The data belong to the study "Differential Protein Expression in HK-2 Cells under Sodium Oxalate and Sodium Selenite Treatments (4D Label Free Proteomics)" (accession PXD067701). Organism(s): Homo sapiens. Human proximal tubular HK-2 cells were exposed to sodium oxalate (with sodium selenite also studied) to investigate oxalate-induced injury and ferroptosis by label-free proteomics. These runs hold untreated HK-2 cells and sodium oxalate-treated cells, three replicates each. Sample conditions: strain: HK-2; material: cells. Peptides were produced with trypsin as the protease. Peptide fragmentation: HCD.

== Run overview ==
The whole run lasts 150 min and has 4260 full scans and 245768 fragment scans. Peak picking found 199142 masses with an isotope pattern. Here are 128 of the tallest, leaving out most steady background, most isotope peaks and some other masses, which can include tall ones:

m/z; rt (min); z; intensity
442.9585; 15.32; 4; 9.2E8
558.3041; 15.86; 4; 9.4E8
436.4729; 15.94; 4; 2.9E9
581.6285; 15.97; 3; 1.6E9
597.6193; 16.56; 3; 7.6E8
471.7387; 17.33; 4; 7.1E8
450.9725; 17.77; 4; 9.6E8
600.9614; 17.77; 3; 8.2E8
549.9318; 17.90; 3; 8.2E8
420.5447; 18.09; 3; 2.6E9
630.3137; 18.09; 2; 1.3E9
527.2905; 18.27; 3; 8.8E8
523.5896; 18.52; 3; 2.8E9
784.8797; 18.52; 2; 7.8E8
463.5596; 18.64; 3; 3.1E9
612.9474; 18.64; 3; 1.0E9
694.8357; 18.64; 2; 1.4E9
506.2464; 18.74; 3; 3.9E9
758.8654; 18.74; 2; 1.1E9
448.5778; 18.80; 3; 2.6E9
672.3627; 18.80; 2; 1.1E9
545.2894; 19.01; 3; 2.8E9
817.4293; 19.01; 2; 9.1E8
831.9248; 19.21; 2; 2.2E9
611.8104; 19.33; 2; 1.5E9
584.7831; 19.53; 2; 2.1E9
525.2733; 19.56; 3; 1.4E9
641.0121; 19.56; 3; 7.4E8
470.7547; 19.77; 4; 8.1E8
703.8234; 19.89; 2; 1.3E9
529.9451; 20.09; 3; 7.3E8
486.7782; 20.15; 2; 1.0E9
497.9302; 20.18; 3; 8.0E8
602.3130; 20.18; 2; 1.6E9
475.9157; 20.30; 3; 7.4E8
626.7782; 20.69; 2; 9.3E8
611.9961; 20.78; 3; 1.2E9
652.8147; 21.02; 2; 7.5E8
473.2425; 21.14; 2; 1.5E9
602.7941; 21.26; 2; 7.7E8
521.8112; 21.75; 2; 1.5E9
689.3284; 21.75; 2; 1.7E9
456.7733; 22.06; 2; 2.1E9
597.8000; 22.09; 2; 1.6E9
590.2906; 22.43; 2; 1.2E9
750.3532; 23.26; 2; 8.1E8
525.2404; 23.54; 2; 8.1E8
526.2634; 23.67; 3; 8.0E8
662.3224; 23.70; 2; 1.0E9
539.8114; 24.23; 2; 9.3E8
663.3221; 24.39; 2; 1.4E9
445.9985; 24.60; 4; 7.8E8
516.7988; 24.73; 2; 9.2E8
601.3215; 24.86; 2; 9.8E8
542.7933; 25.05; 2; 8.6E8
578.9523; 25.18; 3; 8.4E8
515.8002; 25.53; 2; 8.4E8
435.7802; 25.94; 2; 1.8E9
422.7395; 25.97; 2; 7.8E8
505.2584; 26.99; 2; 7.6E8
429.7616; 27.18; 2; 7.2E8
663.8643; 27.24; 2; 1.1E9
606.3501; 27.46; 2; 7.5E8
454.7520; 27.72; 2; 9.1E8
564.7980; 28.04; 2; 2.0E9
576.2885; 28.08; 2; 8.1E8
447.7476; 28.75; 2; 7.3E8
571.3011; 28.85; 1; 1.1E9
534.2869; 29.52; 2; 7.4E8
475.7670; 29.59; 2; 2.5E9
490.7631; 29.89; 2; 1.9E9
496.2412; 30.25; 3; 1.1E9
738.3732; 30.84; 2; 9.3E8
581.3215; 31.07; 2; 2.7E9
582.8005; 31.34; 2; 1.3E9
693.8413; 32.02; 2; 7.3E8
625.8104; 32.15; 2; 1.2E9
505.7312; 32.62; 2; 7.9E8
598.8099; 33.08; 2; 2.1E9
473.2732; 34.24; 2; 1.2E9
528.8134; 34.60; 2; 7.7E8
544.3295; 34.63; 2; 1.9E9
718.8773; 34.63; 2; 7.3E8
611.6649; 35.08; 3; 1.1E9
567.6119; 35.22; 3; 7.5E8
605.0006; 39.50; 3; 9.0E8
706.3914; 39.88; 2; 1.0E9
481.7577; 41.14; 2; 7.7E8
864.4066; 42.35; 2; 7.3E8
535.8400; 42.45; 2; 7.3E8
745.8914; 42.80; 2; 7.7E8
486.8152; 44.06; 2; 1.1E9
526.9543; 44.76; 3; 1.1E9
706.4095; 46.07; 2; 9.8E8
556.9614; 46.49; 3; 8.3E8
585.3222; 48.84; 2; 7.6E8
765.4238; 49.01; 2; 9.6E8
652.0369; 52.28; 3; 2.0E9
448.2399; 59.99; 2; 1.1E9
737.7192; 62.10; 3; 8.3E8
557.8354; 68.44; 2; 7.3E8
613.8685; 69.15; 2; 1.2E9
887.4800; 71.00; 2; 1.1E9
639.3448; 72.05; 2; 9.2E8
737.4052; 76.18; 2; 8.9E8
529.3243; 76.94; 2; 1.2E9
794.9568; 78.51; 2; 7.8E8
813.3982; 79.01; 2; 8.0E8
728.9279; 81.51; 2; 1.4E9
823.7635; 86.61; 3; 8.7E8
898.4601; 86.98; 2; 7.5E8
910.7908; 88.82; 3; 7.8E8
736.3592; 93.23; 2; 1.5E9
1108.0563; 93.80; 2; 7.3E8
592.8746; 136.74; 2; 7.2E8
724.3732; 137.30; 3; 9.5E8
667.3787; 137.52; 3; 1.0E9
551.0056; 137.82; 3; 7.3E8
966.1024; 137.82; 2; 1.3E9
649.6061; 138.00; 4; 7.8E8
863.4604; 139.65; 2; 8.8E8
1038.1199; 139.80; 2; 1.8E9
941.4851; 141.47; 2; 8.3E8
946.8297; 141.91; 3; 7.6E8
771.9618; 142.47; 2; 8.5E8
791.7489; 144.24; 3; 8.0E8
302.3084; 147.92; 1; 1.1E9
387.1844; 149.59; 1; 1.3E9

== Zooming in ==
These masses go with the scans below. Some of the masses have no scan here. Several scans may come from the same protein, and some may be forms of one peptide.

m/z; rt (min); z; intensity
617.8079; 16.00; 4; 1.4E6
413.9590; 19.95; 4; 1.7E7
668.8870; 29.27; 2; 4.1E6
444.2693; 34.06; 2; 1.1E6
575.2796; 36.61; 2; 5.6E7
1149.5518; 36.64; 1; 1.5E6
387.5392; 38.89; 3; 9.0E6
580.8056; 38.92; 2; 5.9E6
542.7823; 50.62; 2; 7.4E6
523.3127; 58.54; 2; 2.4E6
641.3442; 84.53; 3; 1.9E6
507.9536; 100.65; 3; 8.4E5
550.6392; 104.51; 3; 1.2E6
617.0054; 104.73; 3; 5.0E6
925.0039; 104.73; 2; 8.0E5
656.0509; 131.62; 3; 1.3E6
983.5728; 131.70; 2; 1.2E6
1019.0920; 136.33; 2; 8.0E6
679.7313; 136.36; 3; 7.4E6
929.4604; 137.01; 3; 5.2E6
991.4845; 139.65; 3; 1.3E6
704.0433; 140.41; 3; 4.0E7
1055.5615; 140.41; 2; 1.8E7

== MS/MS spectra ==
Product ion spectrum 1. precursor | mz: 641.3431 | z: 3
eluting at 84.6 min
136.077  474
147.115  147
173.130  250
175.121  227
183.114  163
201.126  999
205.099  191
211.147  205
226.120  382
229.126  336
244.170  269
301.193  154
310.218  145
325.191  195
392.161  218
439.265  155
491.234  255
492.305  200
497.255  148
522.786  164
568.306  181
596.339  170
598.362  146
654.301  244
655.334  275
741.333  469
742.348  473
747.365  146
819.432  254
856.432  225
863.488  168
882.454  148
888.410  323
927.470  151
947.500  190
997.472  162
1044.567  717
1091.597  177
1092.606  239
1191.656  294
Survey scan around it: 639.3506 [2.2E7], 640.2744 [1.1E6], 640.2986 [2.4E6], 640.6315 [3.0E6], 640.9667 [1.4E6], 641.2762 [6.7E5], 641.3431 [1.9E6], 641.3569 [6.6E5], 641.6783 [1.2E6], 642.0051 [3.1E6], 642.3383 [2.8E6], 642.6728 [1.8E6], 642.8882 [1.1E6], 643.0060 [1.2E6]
Fragment annotation:
175.121,y1+ +R
492.305,y4+ +GLF
856.432,y7+ +NSY
927.470,y8+ +A
205.099,b2+ +FG
882.454,b8+
136.077,imm. Y
Peptide: FGAVEHLQLANSYGLFR (prob. 80%) / anything else (prob. 20%)
From: Lipase maturation factor 2 (LMF2, Q9BU23), if the peptide is right

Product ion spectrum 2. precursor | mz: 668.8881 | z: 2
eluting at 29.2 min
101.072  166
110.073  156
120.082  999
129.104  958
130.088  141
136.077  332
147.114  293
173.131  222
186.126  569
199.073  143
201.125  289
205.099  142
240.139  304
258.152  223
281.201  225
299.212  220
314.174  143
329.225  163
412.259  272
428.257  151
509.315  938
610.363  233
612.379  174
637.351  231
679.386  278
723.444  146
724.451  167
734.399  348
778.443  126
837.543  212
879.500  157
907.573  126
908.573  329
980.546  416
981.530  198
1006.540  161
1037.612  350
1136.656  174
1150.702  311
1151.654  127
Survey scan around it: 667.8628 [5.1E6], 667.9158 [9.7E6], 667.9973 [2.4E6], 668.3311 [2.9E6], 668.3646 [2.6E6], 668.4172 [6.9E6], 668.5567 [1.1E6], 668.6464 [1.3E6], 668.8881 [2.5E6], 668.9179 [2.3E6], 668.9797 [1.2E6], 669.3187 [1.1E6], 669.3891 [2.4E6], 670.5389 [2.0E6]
Fragment annotation:
147.114,y1+ +K
679.386,y7+
778.443,y8+ +V
879.500,y9+ +T
980.546,y10+ +T
1136.656,y12+ +GV
201.125,b2+ +VT
258.152,b3+ +G
129.104,y1-H2O+
130.088,y1-NH3+
240.139,b3-H2O+
173.131,a2+
136.077,imm. Y
Peptide: VTGVTTVGVAYAAK (prob. 90%)
From: Cytochrome b-c1 complex subunit Rieske, mitochondrial (UQCRFS1, P47985) (or a close relative)

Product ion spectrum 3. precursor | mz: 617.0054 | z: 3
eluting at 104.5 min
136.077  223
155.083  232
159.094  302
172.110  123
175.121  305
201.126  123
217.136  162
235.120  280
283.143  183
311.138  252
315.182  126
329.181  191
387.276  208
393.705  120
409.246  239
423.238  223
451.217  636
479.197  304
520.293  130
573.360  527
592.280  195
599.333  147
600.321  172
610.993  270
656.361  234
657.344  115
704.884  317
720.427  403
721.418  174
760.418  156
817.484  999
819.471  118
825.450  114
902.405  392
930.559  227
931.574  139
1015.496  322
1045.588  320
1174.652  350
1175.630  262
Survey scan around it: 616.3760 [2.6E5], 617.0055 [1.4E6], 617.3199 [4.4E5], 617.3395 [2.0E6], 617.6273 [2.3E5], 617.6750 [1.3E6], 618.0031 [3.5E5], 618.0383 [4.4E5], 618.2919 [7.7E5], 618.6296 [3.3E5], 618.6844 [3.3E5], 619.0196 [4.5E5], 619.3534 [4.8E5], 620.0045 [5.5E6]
Fragment annotation:
175.121,y1+ +R
387.276,y3+ +LV
573.360,y4+ +W
720.427,y5+ +F
817.484,y6+ +P
409.246,y6++
930.559,y7+ +L
1045.588,y8+ +D
1174.652,y9+ +E
656.361,y10++ +H
704.884,y11++ +P
825.450,y14++ +GAL
311.138,b4-NH3+
423.238,b5-H2O+
520.293,b6-H2O+
657.344,b7-H2O+
329.181,b7-H2O++
393.705,b8-H2O++
902.405,b9-NH3+
451.217,b9-H2O++
1015.496,b10-NH3+
172.110,a2+
610.993,prec-H2O+++
235.120,int PH
479.197,int PHED
592.280,int PHEDL
159.094,imm. W
Peptide: QAGALPHEDLPFWLVR (prob. 99%)
From: Lipase maturation factor 2 (LMF2, Q9BU23)

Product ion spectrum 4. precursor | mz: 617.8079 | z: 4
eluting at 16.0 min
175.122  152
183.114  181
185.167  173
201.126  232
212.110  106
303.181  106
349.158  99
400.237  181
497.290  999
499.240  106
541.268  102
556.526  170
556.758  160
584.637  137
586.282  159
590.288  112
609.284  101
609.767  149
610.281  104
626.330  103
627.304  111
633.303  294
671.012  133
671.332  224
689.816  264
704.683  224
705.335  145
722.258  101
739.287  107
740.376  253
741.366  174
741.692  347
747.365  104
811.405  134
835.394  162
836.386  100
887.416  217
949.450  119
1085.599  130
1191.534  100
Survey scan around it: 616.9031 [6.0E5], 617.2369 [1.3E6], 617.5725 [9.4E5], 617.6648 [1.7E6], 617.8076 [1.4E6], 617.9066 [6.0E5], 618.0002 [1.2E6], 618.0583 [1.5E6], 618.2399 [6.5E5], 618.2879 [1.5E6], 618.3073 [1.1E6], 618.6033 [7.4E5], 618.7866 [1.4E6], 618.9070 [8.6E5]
Fragment annotation:
175.122,y1+ +R
556.758,y9++
689.816,y11++ +HE
835.394,y13++ +YK
590.288,y14+++ +V
949.450,y15++ +E
633.303,y15+++
704.683,y17+++ +TI
747.365,y18+++ +Q
201.126,a2+
Peptide: EVQTIEVYKHEEC(+57.02)SRPHNGR (prob. 90%)
From: THO complex subunit 6 (THOC6, Q86W42)

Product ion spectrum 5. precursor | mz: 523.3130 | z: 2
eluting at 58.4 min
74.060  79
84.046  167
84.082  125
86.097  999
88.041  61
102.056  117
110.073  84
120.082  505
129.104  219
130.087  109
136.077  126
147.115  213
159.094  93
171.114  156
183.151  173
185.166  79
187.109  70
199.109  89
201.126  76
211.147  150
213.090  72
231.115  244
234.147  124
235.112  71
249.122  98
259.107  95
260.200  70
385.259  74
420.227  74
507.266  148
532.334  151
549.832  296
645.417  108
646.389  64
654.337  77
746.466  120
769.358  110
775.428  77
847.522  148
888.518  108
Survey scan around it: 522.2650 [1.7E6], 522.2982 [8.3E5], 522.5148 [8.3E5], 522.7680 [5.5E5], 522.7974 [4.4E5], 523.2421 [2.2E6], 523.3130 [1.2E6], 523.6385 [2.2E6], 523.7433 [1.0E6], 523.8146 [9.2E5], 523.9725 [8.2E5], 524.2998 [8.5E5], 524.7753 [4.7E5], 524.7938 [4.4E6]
Fragment annotation:
385.259,y3+ +PIR
532.334,y4+ +F
645.417,y5+ +I
746.466,y6+ +T
847.522,y7+ +T
199.109,b2+ +TP
74.060,a1+
171.114,a2+
86.097,imm. L/I
120.082,imm. F
Peptide: TPTTIFPIR (prob. 90%)
From: THO complex subunit 6 (THOC6, Q86W42)

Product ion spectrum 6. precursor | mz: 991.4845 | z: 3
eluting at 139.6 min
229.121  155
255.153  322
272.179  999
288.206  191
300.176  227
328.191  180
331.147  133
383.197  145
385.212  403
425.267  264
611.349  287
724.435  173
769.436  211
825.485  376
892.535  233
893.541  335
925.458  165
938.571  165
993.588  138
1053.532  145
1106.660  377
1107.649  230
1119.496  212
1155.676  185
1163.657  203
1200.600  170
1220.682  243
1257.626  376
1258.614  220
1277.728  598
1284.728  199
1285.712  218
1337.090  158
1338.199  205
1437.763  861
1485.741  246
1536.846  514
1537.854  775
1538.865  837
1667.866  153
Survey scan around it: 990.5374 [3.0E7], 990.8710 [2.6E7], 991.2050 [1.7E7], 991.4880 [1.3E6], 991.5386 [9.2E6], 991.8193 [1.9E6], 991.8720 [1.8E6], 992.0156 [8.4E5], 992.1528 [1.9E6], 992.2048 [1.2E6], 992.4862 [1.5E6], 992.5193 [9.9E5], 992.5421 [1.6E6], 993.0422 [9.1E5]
Fragment annotation:
288.206,y2+ +LR
425.267,y3+ +H
611.349,y4+ +W
724.435,y5+ +L
825.485,y6+ +T
938.571,y7+ +L
1106.660,y9+ +PA
1277.728,y12+ +GGG
1437.763,y13+ +C(+57.02)
1536.846,y14+ +V
1667.866,y15+ +M
300.176,b2+ +WI
1119.496,b10+
272.179,a2+
331.147,int IGC(+57.02)
1537.854,y14+ 13C
1538.865,y14+ 13C2
Peptide: WIGC(+57.02)LATDSDWMVC(+57.02)GGGPALTLWHLR (prob. 99%)
From: THO complex subunit 6 (THOC6, Q86W42)

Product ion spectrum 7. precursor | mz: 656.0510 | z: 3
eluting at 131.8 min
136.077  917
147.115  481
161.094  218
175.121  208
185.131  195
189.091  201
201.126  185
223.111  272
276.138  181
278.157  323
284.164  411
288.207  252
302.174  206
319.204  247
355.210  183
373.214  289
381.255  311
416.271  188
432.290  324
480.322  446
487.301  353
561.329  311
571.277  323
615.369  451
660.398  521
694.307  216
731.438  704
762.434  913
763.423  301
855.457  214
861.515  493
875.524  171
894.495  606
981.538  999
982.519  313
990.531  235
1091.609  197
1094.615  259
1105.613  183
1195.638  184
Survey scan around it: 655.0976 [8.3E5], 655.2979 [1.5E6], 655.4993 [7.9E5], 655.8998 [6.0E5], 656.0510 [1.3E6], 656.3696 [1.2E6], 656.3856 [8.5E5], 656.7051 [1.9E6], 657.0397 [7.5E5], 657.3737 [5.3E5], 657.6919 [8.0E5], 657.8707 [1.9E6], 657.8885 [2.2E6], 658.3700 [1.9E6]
Fragment annotation:
175.121,y1+ +R
416.271,y3+ +LQ
487.301,y4+ +A
615.369,y5+ +Q
762.434,y6+ +F
861.515,y7+ +V
990.531,y8+ +E
1091.609,y9+ +T
381.255,b4+
480.322,b5+ +V
875.524,b9+
1105.613,b11+ +TE
Peptide: VPLAVPLGQTEVFQALQR (prob. 99%)
From: THO complex subunit 6 (THOC6, Q86W42)

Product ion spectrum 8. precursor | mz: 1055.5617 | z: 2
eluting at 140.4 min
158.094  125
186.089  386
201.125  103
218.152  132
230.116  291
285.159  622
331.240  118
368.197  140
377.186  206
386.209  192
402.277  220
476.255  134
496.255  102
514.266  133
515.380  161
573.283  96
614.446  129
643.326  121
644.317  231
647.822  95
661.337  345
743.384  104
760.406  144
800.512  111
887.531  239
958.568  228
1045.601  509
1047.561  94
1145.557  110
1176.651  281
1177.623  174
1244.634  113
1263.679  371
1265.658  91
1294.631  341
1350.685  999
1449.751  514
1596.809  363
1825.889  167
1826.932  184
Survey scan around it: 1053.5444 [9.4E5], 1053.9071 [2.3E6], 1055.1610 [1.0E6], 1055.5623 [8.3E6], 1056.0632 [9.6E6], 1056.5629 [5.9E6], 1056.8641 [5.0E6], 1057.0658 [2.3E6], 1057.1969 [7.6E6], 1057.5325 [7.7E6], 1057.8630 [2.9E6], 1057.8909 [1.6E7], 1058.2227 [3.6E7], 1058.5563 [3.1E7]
Fragment annotation:
218.152,y2+ +AK
331.240,y3+ +L
402.277,y4+ +A
887.531,y9+
958.568,y10+ +A
1045.601,y11+ +S
1176.651,y12+ +M
1263.679,y13+ +S
186.089,b2+ +NA
285.159,b3+ +V
386.209,b4+ +T
514.266,b5+ +Q
661.337,b6+ +F
760.406,b7+ +V
201.125,y2-NH3+
368.197,b4-H2O+
496.255,b5-H2O+
643.326,b6-H2O+
644.317,b6-NH3+
743.384,b7-NH3+
158.094,a2+
230.116,int TQ
377.186,int TQF
476.255,int VTQF
Peptide: NAVTQFVSSMSASADVLALAK (prob. 99%)
From: Cytochrome b-c1 complex subunit Rieske, mitochondrial (UQCRFS1, P47985) (or a close relative)

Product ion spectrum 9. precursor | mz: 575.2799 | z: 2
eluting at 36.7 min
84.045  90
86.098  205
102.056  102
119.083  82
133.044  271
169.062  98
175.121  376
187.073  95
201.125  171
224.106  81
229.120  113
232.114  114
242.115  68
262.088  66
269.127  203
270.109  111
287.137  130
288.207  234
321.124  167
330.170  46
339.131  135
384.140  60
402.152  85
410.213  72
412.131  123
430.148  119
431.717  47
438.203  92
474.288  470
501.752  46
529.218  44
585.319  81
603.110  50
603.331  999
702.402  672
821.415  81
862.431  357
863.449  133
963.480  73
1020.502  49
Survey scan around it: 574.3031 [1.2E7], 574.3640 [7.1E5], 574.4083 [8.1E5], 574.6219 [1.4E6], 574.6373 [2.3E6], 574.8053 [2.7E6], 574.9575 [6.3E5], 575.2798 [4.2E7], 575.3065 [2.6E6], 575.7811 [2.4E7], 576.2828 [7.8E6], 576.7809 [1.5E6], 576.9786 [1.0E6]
Fragment annotation:
175.121,y1+ +R
288.207,y2+ +L
474.288,y3+ +W
603.331,y4+ +E
702.402,y5+ +V
862.431,y6+ +C(+57.02)
431.717,y6++
963.480,y7+ +T
1020.502,y8+ +G
187.073,b2+ +EG
585.319,y4-H2O+
501.752,y8-H2O++
169.062,b2-H2O+
270.109,b3-H2O+
430.148,b4-H2O+
529.218,b5-H2O+
102.056,a1+
201.125,int VE-CO
229.120,int VE
262.088,int TC(+57.02)
84.045,imm. E-H2O
86.098,imm. L/I
133.044,imm. C(cam)
Peptide: EGTC(+57.02)VEWLR (prob. 99%)
From: HLA class I histocompatibility antigen, C alpha chain (HLA-C, P10321)

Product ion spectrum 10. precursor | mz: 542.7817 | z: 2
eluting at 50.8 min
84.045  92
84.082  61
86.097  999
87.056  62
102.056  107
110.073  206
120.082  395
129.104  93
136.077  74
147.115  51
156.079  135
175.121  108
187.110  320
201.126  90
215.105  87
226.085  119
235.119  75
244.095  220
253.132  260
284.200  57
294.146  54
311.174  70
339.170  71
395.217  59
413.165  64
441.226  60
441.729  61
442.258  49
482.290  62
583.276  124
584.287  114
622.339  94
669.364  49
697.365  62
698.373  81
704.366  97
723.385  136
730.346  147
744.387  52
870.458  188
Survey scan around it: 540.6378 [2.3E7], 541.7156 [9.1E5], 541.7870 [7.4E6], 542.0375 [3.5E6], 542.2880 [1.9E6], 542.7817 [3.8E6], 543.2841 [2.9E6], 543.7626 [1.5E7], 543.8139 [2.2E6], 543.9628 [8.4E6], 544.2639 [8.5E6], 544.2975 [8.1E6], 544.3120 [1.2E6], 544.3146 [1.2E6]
Fragment annotation:
175.121,y1+ +R
622.339,y5+
723.385,y6+ +T
870.458,y7+ +F
215.105,b2+ +DV
730.346,b7-NH3+
187.110,a2+
86.097,imm. L/I
87.056,imm. N
120.082,imm. F
136.077,imm. Y
Peptide: DVFTNLGYR (prob. 98%)
From: THO complex subunit 6 (THOC6, Q86W42)

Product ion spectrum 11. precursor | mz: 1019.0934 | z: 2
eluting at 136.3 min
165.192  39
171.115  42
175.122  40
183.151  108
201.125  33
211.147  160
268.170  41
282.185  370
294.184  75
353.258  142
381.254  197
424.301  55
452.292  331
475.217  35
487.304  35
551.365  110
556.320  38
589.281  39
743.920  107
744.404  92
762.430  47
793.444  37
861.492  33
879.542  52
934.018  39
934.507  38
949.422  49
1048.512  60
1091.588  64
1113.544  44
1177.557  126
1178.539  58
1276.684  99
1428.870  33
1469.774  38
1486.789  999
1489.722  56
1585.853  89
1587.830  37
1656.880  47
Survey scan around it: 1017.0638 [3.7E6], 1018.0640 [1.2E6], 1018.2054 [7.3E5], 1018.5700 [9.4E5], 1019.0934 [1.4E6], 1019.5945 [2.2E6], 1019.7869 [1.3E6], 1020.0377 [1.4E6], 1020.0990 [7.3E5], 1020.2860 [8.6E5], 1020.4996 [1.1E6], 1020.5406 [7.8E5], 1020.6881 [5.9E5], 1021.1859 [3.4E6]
Against scan 7, this peptide measures about 71.04 Da heavier. Recurring here: scan 7's y1+, y4+, y6+ and y9+. Shifted by that mass: that scan's b4+ to 452.292 (b5+ here), b5+ to 551.365 (b6+ here).
Fragment annotation:
175.122,y1+ +R
487.304,y4+ +ALQ
762.430,y6+ +FQ
861.492,y7+ +V
1091.588,y9+ +TE
1276.684,y11+ +GQ
1486.789,y13+ +PL
743.920,y13++
1585.853,y14+ +V
793.444,y14++
1656.880,y15+ +A
934.018,y17++ +PL
171.115,b2+ +AV
268.170,b3+ +P
381.254,b4+ +L
452.292,b5+ +A
551.365,b6+ +V
1469.774,y13-NH3+
353.258,a4+
183.151,int PL-CO
211.147,int PL
282.185,int PLA
Peptide: AVPLAVPLGQTEVFQALQR (prob. 99%)
From: THO complex subunit 6 (THOC6, Q86W42)

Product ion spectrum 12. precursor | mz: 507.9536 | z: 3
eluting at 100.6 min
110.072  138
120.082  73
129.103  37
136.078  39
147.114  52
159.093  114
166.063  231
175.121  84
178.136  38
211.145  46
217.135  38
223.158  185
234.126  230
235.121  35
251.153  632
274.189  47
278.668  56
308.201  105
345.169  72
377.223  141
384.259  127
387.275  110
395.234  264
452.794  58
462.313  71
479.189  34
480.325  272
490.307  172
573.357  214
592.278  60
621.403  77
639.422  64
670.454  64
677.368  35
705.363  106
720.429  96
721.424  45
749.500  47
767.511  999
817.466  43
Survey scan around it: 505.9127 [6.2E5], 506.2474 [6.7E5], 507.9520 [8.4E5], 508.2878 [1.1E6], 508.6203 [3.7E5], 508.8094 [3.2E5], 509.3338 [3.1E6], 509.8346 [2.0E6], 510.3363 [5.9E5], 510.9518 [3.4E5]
Against scan 3, the neutral mass is about 327.16 Da lighter. Recurring here: that scan's y1+, y3+, y4+ and y5+.
Fragment annotation:
175.121,y1+ +R
274.189,y2+ +V
387.275,y3+ +L
573.357,y4+ +W
720.429,y5+ +F
211.145,b2+ +LP
592.278,b5+ +HED
705.363,b6+ +L
278.668,y4-NH3++
677.368,a6+
479.189,int PHED
110.072,imm. H
120.082,imm. F
159.093,imm. W
Peptide: LPHEDLPFWLVR (prob. 99%)
From: Lipase maturation factor 2 (LMF2, Q9BU23)

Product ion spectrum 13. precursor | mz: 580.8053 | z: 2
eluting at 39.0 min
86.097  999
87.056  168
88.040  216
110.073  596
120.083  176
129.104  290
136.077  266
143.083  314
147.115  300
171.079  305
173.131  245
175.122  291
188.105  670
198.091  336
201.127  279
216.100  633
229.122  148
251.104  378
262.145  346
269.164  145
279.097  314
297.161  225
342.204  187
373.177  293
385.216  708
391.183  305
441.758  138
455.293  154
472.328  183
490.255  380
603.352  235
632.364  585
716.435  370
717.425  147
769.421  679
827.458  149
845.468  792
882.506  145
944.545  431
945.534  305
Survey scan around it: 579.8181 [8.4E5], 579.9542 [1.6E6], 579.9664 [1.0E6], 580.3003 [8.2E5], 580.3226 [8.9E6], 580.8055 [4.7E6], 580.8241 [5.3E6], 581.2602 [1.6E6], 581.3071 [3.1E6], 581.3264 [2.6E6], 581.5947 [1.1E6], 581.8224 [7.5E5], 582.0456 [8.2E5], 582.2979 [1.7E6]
Fragment annotation:
175.122,y1+ +R
472.328,y4+ +LAL
632.364,y5+ +C(+57.02)
769.421,y6+ +H
385.216,y6++
882.506,y7+ +I
441.758,y7++
279.097,b2+ +DY
88.040,a1+
251.104,a2+
86.097,imm. L/I
110.073,imm. H
136.077,imm. Y
Peptide: DYIHC(+57.02)LALR (prob. 99%)
From: THO complex subunit 6 (THOC6, Q86W42)

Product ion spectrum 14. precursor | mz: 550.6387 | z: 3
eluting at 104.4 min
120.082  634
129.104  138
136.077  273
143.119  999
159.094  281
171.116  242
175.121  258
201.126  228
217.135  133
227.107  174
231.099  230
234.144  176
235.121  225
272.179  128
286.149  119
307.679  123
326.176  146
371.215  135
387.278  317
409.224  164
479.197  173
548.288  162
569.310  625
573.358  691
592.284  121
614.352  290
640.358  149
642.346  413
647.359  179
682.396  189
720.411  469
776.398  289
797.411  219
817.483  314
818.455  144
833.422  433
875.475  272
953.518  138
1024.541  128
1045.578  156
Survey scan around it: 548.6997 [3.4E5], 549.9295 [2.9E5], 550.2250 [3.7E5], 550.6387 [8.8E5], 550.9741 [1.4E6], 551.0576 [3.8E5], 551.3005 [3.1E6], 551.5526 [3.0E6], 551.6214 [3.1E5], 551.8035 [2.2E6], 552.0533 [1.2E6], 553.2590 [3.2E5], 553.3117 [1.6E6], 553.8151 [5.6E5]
Relative to scan 12, this peptide measures about 128.06 Da heavier. Recurring here: that scan's y1+, y3+ and y4+. Shifted by that mass: scan 12's b6+ to 833.422 (b8+ here).
Fragment annotation:
175.121,y1+ +R
387.278,y3+ +LV
573.358,y4+ +W
817.483,y6+ +PF
1045.578,y8+ +DL
833.422,b8+
647.359,y10-H2O++
326.176,int DLP
479.197,int PHED
592.284,int PHEDL
120.082,imm. F
159.094,imm. W
Peptide: GALPHEDLPFWLVR (prob. 85%) / anything else (prob. 15%)
From: Lipase maturation factor 2 (LMF2, Q9BU23)

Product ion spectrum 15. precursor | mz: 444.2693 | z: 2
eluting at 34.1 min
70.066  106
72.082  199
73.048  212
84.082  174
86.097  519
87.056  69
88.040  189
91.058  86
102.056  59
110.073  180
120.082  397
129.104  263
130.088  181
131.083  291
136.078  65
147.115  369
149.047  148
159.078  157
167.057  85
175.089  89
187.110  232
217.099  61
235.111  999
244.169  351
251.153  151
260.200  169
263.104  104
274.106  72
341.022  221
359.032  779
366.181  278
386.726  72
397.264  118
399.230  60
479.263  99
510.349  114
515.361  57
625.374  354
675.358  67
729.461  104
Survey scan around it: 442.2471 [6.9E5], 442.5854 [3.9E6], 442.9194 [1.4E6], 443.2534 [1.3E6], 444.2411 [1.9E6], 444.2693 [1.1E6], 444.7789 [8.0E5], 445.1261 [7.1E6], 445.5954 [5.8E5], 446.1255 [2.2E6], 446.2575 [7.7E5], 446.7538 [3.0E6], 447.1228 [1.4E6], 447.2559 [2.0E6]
Fragment annotation:
147.115,y1+ +K
515.361,y5+
729.461,y7+ +DV
159.078,b2+ +SA
274.106,b3+ +D
129.104,y1-H2O+
130.088,y1-NH3+
131.083,a2+
399.230,int ADVL
72.082,imm. V
84.082,imm. K-NH3
86.097,imm. L/I
88.040,imm. D
Peptide: SADVLALAK (prob. 60%) / anything else (prob. 40%)
From: Cytochrome b-c1 complex subunit Rieske, mitochondrial (UQCRFS1, P47985) (or a close relative), if the peptide is right

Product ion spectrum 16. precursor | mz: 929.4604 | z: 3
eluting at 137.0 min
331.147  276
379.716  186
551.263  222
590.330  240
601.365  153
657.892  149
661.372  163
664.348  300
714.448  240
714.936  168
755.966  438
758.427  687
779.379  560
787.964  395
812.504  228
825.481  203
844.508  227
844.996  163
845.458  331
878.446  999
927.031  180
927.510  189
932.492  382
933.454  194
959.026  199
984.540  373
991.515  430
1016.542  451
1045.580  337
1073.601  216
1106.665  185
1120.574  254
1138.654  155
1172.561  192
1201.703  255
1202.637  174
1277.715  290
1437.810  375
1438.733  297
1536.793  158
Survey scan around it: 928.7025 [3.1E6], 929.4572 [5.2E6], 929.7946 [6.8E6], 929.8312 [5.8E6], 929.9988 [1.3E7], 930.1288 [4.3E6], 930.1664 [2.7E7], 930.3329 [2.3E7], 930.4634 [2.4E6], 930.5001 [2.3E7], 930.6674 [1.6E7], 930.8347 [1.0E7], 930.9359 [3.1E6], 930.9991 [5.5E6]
Against scan 6, this peptide measures about 186.07 Da lighter. Recurring here: that scan's y6+, y9+ and y12+.
Fragment annotation:
825.481,y6+
1106.665,y9+ +PAL
1277.715,y12+ +GGG
1536.793,y14+ +VC(+57.02)
331.147,b3+ +IGC(+57.02)
Peptide: IGC(+57.02)LATDSDWMVC(+57.02)GGGPALTLWHLR (prob. 60%) / anything else (prob. 40%)
From: THO complex subunit 6 (THOC6, Q86W42), if the peptide is right

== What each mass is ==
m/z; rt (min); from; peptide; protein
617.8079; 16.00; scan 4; EVQTIEVYKHEEC(+57.02)SRPHNGR; THOC6
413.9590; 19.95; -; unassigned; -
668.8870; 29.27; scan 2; VTGVTTVGVAYAAK; UQCRFS1 (or a close relative)
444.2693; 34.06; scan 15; SADVLALAK (uncertain); UQCRFS1 (or a close relative), if the peptide is right
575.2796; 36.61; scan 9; EGTC(+57.02)VEWLR; HLA-C
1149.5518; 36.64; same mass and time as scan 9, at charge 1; EGTC(+57.02)VEWLR; HLA-C
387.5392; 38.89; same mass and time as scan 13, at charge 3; DYIHC(+57.02)LALR; THOC6
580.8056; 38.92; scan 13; DYIHC(+57.02)LALR; THOC6
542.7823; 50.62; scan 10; DVFTNLGYR; THOC6
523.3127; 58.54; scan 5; TPTTIFPIR; THOC6
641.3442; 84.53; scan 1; FGAVEHLQLANSYGLFR (uncertain); LMF2, if the peptide is right
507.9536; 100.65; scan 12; LPHEDLPFWLVR; LMF2
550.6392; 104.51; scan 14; GALPHEDLPFWLVR; LMF2
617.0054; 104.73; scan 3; QAGALPHEDLPFWLVR; LMF2
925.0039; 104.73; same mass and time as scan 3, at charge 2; QAGALPHEDLPFWLVR; LMF2
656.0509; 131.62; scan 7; VPLAVPLGQTEVFQALQR; THOC6
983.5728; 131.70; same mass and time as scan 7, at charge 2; VPLAVPLGQTEVFQALQR; THOC6
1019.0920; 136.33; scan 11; AVPLAVPLGQTEVFQALQR; THOC6
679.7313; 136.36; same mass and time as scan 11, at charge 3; AVPLAVPLGQTEVFQALQR; THOC6
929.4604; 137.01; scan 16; IGC(+57.02)LATDSDWMVC(+57.02)GGGPALTLWHLR (uncertain); THOC6, if the peptide is right
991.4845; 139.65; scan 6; WIGC(+57.02)LATDSDWMVC(+57.02)GGGPALTLWHLR; THOC6
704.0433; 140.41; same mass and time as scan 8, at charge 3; NAVTQFVSSMSASADVLALAK; UQCRFS1 (or a close relative)
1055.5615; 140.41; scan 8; NAVTQFVSSMSASADVLALAK; UQCRFS1 (or a close relative)

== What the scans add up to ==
- Scans 2 and 8: 2 peptides of Cytochrome b-c1 complex subunit Rieske, mitochondrial (UQCRFS1, P47985). These scans cover residues 117-151 of its 274 residues. Each could also come from a close relative. Scan 15 may belong here too.
- Scans 3, 12 and 14: 3 peptides of Lipase maturation factor 2 (LMF2, Q9BU23). These scans cover residues 157-172 of its 707 residues. Scan 1 may belong here too.
- Scans 4, 5, 6, 7, 10, 11 and 13: 7 peptides of THO complex subunit 6 (THOC6, Q86W42). These scans cover residues 4-22, 169-177, 202-247, 250-258 and 327-335 of its 341 residues. Scan 16 may belong here too.